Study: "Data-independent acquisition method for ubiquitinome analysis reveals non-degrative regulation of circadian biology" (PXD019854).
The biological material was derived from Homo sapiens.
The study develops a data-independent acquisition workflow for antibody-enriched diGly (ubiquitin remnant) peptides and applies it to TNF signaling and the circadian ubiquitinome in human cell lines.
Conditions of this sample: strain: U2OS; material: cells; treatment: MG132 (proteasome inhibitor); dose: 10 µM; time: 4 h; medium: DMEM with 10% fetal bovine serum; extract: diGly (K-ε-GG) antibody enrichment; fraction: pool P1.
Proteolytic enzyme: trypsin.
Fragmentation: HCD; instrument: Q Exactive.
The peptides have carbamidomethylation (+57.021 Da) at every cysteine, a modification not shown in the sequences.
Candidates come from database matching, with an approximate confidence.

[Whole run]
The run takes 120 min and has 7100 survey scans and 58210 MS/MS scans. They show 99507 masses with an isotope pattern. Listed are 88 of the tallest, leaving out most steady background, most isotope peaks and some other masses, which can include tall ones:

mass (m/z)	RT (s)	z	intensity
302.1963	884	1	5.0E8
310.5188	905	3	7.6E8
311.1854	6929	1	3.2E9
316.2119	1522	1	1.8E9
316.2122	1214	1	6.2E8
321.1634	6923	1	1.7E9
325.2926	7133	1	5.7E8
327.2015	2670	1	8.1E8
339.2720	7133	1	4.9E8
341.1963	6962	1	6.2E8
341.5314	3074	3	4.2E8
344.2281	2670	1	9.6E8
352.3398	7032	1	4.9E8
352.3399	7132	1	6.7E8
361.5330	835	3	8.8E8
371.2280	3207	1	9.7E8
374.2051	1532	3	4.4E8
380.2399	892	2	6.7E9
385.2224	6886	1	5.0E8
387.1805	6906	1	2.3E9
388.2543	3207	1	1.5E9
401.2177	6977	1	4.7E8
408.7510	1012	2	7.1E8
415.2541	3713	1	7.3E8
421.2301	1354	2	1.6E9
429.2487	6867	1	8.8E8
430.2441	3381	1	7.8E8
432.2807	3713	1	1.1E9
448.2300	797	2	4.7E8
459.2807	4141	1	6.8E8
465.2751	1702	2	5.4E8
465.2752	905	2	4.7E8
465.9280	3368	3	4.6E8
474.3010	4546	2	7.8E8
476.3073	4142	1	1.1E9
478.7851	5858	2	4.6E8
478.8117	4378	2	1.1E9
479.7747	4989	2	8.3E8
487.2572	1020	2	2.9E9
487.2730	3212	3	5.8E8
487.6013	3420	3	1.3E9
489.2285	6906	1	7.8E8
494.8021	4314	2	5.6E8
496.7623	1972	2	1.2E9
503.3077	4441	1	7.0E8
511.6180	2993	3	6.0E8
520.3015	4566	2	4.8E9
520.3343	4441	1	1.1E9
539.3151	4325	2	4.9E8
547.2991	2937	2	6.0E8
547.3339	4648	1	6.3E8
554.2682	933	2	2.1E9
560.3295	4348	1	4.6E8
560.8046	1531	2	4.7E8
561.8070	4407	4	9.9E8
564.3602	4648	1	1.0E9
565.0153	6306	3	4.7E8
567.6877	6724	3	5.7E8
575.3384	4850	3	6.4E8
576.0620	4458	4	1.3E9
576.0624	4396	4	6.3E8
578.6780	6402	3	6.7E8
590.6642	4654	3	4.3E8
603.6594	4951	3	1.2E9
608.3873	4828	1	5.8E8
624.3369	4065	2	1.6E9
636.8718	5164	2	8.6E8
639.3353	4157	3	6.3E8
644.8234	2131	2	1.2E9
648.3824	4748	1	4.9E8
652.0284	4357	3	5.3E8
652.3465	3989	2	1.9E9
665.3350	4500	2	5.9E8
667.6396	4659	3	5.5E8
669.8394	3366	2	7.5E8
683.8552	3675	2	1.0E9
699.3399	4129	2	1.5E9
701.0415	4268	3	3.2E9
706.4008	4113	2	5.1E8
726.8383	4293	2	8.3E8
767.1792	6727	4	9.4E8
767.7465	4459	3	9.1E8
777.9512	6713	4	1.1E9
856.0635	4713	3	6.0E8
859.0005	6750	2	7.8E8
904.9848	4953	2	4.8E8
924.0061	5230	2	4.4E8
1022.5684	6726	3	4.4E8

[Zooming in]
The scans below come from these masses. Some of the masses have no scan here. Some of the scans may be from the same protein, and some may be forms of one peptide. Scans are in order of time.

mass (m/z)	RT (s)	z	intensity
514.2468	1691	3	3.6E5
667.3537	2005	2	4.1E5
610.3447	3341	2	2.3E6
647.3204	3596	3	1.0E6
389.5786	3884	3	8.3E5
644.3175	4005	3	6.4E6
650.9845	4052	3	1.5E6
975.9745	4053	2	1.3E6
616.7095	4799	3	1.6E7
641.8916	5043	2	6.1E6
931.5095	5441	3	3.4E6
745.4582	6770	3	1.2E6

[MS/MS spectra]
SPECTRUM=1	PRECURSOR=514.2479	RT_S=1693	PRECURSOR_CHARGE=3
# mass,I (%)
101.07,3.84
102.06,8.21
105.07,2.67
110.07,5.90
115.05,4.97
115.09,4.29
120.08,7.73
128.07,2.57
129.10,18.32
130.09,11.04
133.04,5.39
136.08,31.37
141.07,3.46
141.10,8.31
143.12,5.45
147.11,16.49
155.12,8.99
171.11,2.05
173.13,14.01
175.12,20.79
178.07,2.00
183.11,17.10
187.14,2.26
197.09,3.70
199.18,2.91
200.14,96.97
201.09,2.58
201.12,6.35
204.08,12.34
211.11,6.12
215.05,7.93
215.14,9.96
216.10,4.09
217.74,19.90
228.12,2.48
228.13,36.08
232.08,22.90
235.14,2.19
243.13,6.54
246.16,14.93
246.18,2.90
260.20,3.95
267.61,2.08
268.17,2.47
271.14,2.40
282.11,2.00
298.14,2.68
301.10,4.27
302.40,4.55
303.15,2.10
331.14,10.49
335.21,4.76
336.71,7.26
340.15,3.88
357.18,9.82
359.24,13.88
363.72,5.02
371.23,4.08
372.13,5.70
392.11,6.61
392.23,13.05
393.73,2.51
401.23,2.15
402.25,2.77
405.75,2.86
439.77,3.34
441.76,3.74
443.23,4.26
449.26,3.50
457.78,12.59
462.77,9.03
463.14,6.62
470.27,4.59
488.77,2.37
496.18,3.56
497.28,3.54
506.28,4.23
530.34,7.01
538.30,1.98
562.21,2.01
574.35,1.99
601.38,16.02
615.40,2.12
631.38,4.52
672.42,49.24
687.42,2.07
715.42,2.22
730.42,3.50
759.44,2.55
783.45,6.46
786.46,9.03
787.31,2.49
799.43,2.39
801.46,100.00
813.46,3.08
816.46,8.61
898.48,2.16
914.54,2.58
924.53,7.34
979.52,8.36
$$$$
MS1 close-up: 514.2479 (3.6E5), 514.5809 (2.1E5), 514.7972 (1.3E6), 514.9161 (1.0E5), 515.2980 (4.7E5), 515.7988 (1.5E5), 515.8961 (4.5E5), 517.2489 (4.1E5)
Peak identities:
mz,ion
101.07,imm(Q)
102.06,imm(E)
129.10,y1-H2O
130.09,y1-NH3
133.04,imm(C(cam))
136.08,imm(Y)
147.11,y1
204.08,a2
232.08,b2
260.20,y2
371.23,y3-H2O
392.11,b3
463.14,b4
562.21,b5
631.38,y4
759.44,y5
799.43,y6-NH3
816.46,y6
979.52,y7
Candidates, best first: {"ACCAVYGQK[GG]ELK": "firm, 99%"}

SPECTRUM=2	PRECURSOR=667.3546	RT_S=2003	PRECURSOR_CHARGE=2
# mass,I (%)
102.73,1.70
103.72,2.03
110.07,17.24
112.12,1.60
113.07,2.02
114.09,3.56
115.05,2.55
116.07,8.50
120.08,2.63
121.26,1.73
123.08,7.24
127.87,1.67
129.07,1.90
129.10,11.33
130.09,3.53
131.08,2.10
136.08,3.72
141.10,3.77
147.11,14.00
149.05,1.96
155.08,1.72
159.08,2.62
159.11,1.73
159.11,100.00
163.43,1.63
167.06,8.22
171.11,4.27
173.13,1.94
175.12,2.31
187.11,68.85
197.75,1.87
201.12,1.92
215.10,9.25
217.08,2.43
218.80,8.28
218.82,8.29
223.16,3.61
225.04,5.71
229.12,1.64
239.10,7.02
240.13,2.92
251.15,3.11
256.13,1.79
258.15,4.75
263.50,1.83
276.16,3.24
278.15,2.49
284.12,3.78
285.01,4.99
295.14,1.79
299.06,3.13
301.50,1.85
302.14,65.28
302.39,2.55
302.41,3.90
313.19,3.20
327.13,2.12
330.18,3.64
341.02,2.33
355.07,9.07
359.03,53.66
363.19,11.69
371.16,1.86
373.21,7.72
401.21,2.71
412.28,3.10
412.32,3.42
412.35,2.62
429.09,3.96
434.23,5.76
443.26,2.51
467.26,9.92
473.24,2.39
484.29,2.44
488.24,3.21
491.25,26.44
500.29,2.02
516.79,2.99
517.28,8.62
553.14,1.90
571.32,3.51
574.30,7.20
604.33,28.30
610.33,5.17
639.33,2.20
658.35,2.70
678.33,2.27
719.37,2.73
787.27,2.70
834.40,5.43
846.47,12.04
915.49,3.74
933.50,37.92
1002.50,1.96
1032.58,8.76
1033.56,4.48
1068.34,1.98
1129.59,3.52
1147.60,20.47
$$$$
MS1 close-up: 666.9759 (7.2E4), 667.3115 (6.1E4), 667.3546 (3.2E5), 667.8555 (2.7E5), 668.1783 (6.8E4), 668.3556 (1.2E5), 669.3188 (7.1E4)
Peak identities:
mz,ion
129.07,internal GA
129.10,y1-H2O
130.09,y1-NH3
131.08,internal AS-CO
147.11,y1
159.08,internal AS
159.11,a2
171.11,internal LG
187.11,b2
215.10,internal VD
217.08,internal SE
258.15,y2-H2O
276.16,y2
284.12,b3-H2O
302.14,b3
330.18,internal SK[GG]
363.19,y3
373.21,a4
401.21,b4
434.23,y4
443.26,internal SK[GG]L
467.26,y8(2+)
473.24,y5-H2O
484.29,internal K[GG]LGA
488.24,b5
491.25,y5
500.29,internal SK[GG]LG
516.79,y9(2+)
574.30,y10(2+)
604.33,y6
658.35,parent-H2O(2+)
846.47,y7
915.49,y8-H2O
933.50,y8
1032.58,y9
1129.59,y10-H2O
1147.60,y10
Candidates, best first: {"SVDVSK[GG]LGASEK": "firm, 99%"}

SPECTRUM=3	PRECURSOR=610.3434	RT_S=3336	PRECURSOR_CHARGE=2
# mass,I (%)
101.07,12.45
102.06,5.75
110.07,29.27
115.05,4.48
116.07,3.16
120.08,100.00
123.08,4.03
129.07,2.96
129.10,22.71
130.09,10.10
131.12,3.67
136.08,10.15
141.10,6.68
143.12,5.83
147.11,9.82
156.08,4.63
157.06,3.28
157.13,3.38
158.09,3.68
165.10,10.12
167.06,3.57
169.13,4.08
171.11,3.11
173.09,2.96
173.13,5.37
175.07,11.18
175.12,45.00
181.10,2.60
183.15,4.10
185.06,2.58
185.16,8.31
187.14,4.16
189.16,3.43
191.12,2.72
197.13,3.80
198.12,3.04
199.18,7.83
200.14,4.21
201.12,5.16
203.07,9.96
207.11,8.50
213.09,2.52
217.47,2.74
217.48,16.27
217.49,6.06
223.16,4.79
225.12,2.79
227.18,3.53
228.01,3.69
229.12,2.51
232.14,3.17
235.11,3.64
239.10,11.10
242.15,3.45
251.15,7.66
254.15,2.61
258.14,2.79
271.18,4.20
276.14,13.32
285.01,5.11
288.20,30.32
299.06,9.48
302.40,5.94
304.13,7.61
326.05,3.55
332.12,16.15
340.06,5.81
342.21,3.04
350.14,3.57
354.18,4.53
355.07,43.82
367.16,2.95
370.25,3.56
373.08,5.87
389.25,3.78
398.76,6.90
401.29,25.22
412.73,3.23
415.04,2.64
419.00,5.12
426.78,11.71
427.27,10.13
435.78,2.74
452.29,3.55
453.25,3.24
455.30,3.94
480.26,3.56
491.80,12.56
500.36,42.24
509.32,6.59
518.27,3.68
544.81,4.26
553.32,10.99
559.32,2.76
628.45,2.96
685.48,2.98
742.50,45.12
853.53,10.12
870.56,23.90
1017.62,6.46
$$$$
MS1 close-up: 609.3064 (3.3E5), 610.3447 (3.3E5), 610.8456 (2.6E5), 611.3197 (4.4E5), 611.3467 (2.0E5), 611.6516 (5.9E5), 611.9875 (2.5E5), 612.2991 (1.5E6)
Peak identities:
mz,ion
101.07,imm(Q)
120.08,imm(F)
158.09,y1-NH3
175.07,a2
175.12,y1
185.06,b2-H2O
199.18,internal IL-CO
203.07,b2
207.11,internal SF-CO
227.18,internal IL
235.11,internal SF
271.18,y2-NH3
276.14,internal FQ
288.20,y2
332.12,b3-H2O
342.21,internal K[GG]V
350.14,b3
401.29,y3
427.27,y6-NH3(2+)
435.78,y6(2+)
455.30,internal K[GG]VI
500.36,y4
509.32,y7(2+)
518.27,internal FQK[GG]
742.50,y5
853.53,y6-NH3
870.56,y6
1017.62,y7
Candidates, best first: {"DSFQK[GG]VILR": "tentative, 50%", "DSFQK[GG]VLLR": "tentative, 50%"}

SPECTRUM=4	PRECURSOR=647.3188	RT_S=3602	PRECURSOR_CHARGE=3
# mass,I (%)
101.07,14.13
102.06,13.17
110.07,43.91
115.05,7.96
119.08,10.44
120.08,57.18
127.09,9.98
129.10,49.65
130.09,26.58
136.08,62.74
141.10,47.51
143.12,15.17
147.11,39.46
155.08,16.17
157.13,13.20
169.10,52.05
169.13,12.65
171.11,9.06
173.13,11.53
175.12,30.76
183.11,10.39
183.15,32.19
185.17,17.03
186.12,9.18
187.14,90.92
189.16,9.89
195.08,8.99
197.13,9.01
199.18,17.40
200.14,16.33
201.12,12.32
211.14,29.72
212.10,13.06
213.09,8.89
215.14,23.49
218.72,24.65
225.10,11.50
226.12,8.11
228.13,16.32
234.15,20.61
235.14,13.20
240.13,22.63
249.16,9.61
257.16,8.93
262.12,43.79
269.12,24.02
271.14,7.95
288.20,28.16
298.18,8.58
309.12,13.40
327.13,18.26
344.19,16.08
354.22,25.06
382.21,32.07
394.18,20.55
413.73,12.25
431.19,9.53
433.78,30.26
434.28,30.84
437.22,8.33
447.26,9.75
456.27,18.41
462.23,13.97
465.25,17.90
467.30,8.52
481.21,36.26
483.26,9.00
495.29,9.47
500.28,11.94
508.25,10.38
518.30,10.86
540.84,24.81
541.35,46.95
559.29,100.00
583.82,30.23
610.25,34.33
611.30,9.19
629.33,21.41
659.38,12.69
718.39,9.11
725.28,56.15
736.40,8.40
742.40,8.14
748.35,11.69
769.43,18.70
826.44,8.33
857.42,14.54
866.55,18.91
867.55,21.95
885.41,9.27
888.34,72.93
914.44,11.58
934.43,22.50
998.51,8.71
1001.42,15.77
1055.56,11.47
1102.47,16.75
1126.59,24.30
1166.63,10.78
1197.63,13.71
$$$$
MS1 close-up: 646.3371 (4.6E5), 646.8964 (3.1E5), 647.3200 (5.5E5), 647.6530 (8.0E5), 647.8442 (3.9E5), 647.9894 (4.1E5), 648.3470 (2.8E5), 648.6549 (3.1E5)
Peak identities:
mz,ion
102.06,imm(E)
129.10,y1-H2O
130.09,y1-NH3
136.08,imm(Y)
147.11,y1
183.15,a2
211.14,b2
212.10,internal PGG
228.13,internal GGI
234.15,y2
269.12,internal PGGG
354.22,a5
382.21,b5
394.18,y3
467.30,a6
481.21,y4
483.26,internal PGGGIT
495.29,b6
518.30,b10-NH3(2+)
610.25,y5
725.28,y6
888.34,y7
1001.42,y8
1102.47,y9
Candidates, best first: {"IPGGGITK[GG]TLYDESCSK": "firm, 99%"}

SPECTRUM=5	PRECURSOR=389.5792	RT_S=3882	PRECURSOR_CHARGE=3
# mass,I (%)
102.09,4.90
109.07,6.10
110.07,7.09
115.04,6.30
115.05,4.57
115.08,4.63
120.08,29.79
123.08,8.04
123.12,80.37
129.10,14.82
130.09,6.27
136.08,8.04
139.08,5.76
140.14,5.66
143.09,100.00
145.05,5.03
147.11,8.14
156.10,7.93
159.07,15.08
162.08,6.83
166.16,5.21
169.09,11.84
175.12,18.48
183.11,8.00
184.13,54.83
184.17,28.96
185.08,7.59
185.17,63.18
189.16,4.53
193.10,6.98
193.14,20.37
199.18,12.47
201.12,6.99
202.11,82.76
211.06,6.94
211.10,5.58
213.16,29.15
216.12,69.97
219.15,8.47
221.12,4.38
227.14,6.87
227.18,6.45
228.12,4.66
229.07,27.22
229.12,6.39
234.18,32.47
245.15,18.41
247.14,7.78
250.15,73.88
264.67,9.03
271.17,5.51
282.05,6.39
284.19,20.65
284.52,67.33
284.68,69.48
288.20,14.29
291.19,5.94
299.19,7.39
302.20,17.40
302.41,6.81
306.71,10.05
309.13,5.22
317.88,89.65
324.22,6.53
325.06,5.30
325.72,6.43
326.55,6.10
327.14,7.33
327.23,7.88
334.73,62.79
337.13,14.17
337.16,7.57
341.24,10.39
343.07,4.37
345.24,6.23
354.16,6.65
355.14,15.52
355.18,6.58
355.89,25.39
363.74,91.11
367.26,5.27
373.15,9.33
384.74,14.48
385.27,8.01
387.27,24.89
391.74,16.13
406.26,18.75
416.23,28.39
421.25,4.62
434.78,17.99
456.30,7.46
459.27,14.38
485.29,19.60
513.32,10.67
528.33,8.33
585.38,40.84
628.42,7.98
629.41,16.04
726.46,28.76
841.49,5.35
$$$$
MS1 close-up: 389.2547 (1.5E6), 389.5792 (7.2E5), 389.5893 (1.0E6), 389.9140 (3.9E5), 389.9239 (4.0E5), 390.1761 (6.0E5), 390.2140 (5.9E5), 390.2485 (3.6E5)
Peak identities:
mz,ion
175.12,y1
185.17,a2
213.16,b2
271.17,y2-NH3
288.20,y2
363.74,y5(2+)
387.27,y3
421.25,y6(2+)
629.41,y4
726.46,y5
841.49,y6
Candidates, best first: {"VLLDPK[GG]VLR": "firm, 99%"}

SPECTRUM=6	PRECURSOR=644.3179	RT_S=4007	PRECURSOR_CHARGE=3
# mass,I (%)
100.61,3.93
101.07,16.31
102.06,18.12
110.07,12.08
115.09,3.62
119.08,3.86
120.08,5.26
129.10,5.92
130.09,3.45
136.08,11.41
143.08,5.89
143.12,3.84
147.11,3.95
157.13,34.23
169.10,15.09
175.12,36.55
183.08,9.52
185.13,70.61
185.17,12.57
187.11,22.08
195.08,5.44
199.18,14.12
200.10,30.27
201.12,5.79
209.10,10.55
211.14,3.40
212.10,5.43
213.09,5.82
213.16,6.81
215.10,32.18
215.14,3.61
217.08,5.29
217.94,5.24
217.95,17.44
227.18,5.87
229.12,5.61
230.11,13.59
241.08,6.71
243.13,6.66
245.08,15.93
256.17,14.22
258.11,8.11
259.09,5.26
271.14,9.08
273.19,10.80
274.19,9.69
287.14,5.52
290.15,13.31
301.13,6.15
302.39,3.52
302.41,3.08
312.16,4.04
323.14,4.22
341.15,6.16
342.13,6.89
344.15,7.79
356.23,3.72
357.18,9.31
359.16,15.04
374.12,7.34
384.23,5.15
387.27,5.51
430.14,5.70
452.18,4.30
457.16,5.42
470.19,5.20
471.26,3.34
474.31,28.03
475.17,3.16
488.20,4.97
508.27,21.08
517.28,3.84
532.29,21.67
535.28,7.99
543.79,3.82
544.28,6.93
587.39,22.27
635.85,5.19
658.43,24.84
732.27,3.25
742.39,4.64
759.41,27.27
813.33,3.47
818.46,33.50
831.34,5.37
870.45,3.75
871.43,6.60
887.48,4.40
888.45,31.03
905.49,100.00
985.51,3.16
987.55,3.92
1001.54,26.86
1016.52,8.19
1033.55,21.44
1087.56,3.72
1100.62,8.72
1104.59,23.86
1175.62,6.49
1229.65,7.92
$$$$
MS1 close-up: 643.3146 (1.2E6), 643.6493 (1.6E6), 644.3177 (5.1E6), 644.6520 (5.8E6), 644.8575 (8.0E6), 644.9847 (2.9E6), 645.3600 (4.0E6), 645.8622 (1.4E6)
Peak identities:
mz,ion
101.07,imm(Q)
102.06,imm(E)
175.12,y1
187.11,a2
215.10,b2
290.15,y2
341.15,internal ETQ-H2O
344.15,b3
357.18,internal QEV
359.16,internal ETQ
374.12,internal DEE
475.17,internal DEET
488.20,internal EETQ
532.29,y3
742.39,y5-NH3
759.41,y5
813.33,b7-H2O
831.34,b7
870.45,y6-H2O
871.43,y6-NH3
888.45,y6
1001.54,y7
1100.62,y8
1229.65,y9
Candidates, best first: {"VDEETQEVLENLK[GG]DR": "firm, 99%"}
Likely also present: LAAQSCALSLVR (2+), giving b2 185.13, b3 256.17, y2 274.19, b4 384.23, y3 387.27, b5 471.26, y4 474.31, y5 587.39, y6 658.43, y7 818.46, y8 905.49, y9 1033.55, y10 1104.59, y11 1175.62

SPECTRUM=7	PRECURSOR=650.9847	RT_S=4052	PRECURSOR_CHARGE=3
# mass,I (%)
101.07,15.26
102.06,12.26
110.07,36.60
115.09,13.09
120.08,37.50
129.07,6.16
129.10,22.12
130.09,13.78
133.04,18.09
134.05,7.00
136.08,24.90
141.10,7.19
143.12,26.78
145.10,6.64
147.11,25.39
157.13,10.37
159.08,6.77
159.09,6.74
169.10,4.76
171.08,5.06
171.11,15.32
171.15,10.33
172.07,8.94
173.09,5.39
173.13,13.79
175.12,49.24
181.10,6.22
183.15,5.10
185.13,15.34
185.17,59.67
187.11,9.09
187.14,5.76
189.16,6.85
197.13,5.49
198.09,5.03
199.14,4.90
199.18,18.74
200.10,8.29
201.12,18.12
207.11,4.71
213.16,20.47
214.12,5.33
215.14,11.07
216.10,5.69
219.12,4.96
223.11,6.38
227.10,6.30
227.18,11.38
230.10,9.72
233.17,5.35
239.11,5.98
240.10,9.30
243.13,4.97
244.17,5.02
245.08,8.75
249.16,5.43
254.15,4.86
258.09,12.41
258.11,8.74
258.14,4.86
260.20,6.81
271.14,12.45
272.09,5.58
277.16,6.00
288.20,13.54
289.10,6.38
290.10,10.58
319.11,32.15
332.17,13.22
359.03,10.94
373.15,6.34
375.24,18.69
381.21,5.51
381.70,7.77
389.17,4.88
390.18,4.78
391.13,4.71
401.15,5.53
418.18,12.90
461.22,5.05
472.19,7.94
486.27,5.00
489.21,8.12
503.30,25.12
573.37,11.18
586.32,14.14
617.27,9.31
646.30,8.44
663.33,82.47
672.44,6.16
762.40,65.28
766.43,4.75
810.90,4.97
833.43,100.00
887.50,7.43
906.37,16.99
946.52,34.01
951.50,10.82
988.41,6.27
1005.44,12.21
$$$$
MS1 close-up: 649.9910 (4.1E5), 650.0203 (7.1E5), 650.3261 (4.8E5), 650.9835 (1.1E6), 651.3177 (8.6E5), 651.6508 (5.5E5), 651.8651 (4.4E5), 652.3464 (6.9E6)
Peak identities:
mz,ion
101.07,imm(Q)
133.04,imm(C(cam))
172.07,b2
175.12,y1
272.09,internal SSD-H2O
288.20,y2
290.10,internal SSD
319.11,b3
332.17,y5(2+)
375.24,y3
381.70,y6(2+)
389.17,internal SSDV
390.18,a4
401.15,b4-NH3
418.18,b4
461.22,a5
472.19,b5-NH3
486.27,y4-NH3
489.21,b5
503.30,y4
617.27,b6
646.30,y5-NH3
663.33,y5
762.40,y6
833.43,y7
906.37,b9
946.52,y8
988.41,b10-NH3
1005.44,b10
Candidates, best first: {"GNM[Oxidation]VAQSSDVIAVCQSLR": "firm, 99%"}

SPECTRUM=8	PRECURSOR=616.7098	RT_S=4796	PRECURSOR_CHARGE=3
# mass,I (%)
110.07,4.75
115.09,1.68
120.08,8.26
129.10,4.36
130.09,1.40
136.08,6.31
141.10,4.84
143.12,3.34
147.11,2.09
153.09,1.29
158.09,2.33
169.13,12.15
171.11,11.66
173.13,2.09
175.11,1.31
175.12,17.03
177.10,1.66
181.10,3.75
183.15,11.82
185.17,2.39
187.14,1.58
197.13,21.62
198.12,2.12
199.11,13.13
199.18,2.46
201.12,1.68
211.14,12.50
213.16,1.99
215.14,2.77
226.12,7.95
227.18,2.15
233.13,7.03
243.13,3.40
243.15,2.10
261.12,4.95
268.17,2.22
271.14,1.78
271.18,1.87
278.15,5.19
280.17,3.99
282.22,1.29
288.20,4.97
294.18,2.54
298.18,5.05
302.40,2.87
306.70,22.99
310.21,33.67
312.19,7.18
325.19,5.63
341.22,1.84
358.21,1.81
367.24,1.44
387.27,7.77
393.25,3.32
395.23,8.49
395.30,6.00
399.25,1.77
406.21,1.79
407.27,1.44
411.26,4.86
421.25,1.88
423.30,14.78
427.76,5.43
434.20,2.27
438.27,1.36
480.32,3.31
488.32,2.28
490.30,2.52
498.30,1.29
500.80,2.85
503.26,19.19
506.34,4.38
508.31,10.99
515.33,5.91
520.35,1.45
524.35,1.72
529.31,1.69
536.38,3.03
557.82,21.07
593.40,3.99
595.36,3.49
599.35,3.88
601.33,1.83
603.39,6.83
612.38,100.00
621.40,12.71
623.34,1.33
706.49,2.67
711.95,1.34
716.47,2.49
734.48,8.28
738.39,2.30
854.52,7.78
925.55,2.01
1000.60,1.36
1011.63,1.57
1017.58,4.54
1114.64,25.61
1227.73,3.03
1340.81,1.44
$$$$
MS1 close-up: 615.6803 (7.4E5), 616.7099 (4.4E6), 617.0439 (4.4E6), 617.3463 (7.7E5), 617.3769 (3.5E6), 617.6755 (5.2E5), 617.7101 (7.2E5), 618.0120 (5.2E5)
Peak identities:
mz,ion
136.08,imm(Y)
158.09,y1-NH3
169.13,internal PV-CO
171.11,internal PT-CO
175.12,y1
181.10,internal PT-H2O
183.15,a2
185.17,internal VL-CO
197.13,internal PV
198.12,internal PQ-CO
199.11,internal PT
199.18,internal LL-CO
211.14,b2
213.16,internal VL
226.12,internal PQ
227.18,internal LL
233.13,internal PY-CO
261.12,internal PY
271.18,y2-NH3
288.20,y2
294.18,b3-H2O
298.18,y5-NH3(2+)
306.70,y5(2+)
310.21,internal PVL
312.19,b3
325.19,internal PQV
341.22,internal QVI
387.27,y3
395.23,internal PTPV
406.21,internal YK[GG]
411.26,internal TPVL
423.30,internal PVLL
427.76,y6(2+)
438.27,internal PQVI
480.32,a5
490.30,b5-H2O
498.30,y4-NH3
503.26,internal PYK[GG]
508.31,b5
515.33,y4
520.35,internal PVLLP
557.82,y8(2+)
593.40,a6
595.36,y5-NH3
603.39,b6-H2O
612.38,y5
621.40,b6
706.49,a7
716.47,b7-H2O
734.48,b7
854.52,y6
1017.58,y7
1114.64,y8
1227.73,y9
1340.81,y10
Candidates, best first: {"LPTPVLLPYK[GG]PQVIR": "firm, 99%"}

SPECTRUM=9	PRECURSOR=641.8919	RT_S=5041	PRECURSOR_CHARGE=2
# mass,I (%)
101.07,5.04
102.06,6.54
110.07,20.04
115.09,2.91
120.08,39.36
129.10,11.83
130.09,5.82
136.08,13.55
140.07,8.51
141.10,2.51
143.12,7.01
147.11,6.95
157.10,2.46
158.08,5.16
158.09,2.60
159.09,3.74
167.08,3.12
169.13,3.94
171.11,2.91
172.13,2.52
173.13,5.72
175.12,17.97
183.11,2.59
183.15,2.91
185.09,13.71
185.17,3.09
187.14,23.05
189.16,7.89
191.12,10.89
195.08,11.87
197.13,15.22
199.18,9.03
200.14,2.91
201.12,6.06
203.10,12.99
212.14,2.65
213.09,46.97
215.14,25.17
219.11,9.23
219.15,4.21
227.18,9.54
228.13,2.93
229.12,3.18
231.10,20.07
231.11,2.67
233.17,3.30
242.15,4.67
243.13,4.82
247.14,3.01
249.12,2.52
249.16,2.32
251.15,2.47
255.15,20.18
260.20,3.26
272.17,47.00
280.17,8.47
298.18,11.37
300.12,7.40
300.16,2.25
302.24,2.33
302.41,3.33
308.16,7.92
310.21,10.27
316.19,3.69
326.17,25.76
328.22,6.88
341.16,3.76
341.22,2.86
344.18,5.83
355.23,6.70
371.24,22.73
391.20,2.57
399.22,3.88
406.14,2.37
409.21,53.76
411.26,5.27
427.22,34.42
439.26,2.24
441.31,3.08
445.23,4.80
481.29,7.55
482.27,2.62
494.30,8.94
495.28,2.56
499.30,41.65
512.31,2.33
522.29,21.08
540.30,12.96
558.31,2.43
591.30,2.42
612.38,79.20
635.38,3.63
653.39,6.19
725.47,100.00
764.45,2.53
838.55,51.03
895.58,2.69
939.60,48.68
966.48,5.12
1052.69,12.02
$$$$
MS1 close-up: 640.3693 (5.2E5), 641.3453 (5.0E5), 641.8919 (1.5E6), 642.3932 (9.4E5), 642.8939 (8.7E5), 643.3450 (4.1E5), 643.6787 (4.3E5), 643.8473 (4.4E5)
Peak identities:
mz,ion
101.07,imm(Q)
102.06,a1
158.09,y1-NH3
169.13,internal VP-CO
175.12,y1
187.14,internal TL-CO
197.13,internal VP
199.18,internal LL-CO
200.14,internal QV-CO
203.10,a2
213.09,b2-H2O
215.14,internal TL
227.18,internal LL
228.13,internal QV
231.10,b2
242.15,internal IQ
255.15,y2-NH3
272.17,y2
310.21,internal LTL-H2O
316.19,a3
326.17,b3-H2O
328.22,internal LTL
341.22,internal IQV
344.18,b3
355.23,internal LIQ
371.24,y3
427.22,b4-H2O
441.31,internal LTLL
445.23,b4
481.29,y4-H2O
482.27,y4-NH3
499.30,y4
540.30,b5-H2O
558.31,b5
612.38,y5
653.39,b6-H2O
725.47,y6
838.55,y7
939.60,y8
1052.69,y9
Candidates, best first: {"ETLTLLIQVPR": "firm, 99%"}

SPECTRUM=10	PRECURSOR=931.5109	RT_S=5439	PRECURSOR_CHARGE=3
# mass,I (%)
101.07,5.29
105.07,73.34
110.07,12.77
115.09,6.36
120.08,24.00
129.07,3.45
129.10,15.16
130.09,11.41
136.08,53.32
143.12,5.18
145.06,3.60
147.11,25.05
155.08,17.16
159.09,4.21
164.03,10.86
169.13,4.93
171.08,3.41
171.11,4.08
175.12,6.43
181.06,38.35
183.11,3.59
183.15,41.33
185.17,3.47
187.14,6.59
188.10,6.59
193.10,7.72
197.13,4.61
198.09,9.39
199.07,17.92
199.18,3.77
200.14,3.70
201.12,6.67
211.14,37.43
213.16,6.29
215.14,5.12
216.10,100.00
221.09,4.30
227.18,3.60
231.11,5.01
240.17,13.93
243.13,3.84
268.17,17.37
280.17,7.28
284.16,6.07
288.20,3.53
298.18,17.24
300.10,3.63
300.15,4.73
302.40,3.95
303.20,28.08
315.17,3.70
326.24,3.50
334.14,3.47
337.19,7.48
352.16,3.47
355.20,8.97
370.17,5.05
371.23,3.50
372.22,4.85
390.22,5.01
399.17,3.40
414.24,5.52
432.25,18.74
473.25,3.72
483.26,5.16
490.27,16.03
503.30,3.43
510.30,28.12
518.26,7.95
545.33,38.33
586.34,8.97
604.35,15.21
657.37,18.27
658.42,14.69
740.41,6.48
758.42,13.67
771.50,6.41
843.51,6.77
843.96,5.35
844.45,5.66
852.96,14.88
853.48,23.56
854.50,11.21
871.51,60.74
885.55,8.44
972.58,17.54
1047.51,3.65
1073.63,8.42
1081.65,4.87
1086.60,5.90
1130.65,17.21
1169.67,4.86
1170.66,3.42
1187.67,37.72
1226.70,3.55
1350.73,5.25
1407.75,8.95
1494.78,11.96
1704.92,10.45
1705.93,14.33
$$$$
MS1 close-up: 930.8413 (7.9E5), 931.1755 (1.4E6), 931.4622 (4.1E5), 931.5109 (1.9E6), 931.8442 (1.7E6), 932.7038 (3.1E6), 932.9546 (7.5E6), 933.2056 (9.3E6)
Peak identities:
mz,ion
101.07,imm(Q)
120.08,imm(F)
129.10,y1-H2O
130.09,y1-NH3
136.08,imm(Y)
143.12,internal GI-CO
145.06,internal SG
147.11,y1
155.08,internal PG
171.11,internal GI
183.11,internal LS-H2O
183.15,internal IP-CO
187.14,internal TI-CO
188.10,a2
193.10,internal GY-CO
197.13,internal TI-H2O
198.09,b2-H2O
199.07,b2-NH3
199.18,internal LI-CO
201.12,internal LS
211.14,internal IP
215.14,internal TI
216.10,b2
221.09,internal GY
227.18,internal LI
243.13,internal LE
268.17,internal PGI
280.17,internal PLS-H2O
298.18,internal PLS
300.15,internal LEG
303.20,y3
315.17,internal SNL
352.16,b4-H2O
355.20,internal PLSG
370.17,b4
390.22,internal K[GG]F
414.24,y4-H2O
432.25,y4
483.26,b5
503.30,internal IK[GG]F
510.30,internal PGIK[GG]
518.26,internal PLSGY
545.33,y5
604.35,internal IK[GG]FT
657.37,internal PGIK[GG]F
758.42,internal PGIK[GG]FT
771.50,y7
843.96,y17-H2O(2+)
844.45,y17-NH3(2+)
852.96,y17(2+)
885.55,y8
972.58,y9
1073.63,y10
1086.60,b9
1130.65,y11
1187.67,y12
1350.73,y13
1407.75,y14
1494.78,y15
1704.92,y17
1705.93,y17+i
Candidates, best first: {"SQPGIK[GG]FTIPLSGYGGTSNLILEGVK at M+2": "firm, 99%"}

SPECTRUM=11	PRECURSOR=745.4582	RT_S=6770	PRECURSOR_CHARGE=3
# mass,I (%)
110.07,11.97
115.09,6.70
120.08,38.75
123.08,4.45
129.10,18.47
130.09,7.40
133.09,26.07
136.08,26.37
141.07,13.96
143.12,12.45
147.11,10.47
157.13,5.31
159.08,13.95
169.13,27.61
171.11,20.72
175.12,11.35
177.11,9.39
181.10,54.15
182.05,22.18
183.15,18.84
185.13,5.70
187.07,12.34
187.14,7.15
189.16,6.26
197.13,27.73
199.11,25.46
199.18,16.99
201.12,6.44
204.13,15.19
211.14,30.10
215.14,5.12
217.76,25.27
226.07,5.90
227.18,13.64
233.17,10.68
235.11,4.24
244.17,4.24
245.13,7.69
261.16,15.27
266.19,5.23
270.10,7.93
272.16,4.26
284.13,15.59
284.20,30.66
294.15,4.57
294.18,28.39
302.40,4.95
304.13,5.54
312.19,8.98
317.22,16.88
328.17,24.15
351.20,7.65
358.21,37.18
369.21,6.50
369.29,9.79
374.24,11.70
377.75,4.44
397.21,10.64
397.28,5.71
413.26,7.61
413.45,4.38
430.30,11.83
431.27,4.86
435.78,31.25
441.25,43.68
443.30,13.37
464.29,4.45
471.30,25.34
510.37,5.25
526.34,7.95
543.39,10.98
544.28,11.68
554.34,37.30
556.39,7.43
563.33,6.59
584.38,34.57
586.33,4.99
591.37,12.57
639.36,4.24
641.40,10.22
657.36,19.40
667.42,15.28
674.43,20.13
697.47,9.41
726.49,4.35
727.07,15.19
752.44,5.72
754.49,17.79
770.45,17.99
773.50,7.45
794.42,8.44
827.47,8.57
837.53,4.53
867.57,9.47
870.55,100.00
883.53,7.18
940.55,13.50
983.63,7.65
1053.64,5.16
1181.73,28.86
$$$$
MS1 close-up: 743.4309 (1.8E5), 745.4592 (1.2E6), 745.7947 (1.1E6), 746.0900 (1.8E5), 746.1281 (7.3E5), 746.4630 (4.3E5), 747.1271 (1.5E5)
Peak identities:
mz,ion
120.08,imm(F)
129.10,y1-H2O
130.09,y1-NH3
147.11,y1
159.08,a2
187.07,b2
204.13,y2
284.13,b3
284.20,internal LIG
294.18,internal LPT-H2O
312.19,internal LPT
317.22,y3
328.17,internal PVM
358.21,internal PLF
369.21,a4
374.24,internal LFL
397.21,b4
397.28,internal LLIG
430.30,y4
435.78,y8(2+)
441.25,internal IPVM
471.30,internal PLFL
543.39,y5
544.28,b5
554.34,internal PVMLI
584.38,internal PLFLL
591.37,y11(2+)
657.36,b6
667.42,y13-H2O(2+)
674.43,y6
697.47,internal PLFLLI
752.44,b7-H2O
770.45,b7
773.50,y7
870.55,y8
883.53,b8
940.55,b9
983.63,y9
1053.64,b10
1181.73,y11
Candidates, best first: {"ADPLFLLIGLPTIPVMLILGK": "firm, 99%"}

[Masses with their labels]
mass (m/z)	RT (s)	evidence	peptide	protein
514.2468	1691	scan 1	ACCAVYGQK[GG]ELK	MMS19
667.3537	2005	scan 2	SVDVSK[GG]LGASEK	DNAJC1
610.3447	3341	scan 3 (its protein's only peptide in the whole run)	DSFQK[GG]VILR (I or L uncertain)	ZNF506 (or a close relative) (rests on one peptide)
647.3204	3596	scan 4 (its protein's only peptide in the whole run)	IPGGGITK[GG]TLYDESCSK	PSMG2 (rests on one peptide)
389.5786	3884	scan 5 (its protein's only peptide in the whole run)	VLLDPK[GG]VLR	CEP192 (rests on one peptide)
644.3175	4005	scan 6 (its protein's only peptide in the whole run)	VDEETQEVLENLK[GG]DR	SDF4 (rests on one peptide)
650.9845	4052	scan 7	GNM[Oxidation]VAQSSDVIAVCQSLR	MMS19
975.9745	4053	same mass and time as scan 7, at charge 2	GNM[Oxidation]VAQSSDVIAVCQSLR	MMS19
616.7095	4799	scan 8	LPTPVLLPYK[GG]PQVIR	MMS19
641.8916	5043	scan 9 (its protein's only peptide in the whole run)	ETLTLLIQVPR	DNAAF2 (rests on one peptide)
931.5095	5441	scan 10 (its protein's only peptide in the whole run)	SQPGIK[GG]FTIPLSGYGGTSNLILEGVK at M+2	CEP192 (rests on one peptide)
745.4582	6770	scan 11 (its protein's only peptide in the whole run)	ADPLFLLIGLPTIPVMLILGK	MARCHF5 (rests on one peptide)

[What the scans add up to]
- Scans 1, 7 and 8: 3 peptides of MMS19 nucleotide excision repair protein homolog (MMS19, Q96T76). These scans cover residues 284-295, 586-603 and 984-998 of its 1030 residues.
- Scans 5 and 10: 2 peptides of Centrosomal protein of 192 kDa (CEP192, Q8TEP8). These scans cover residues 1865-1890 and 1937-1945 of its 2537 residues.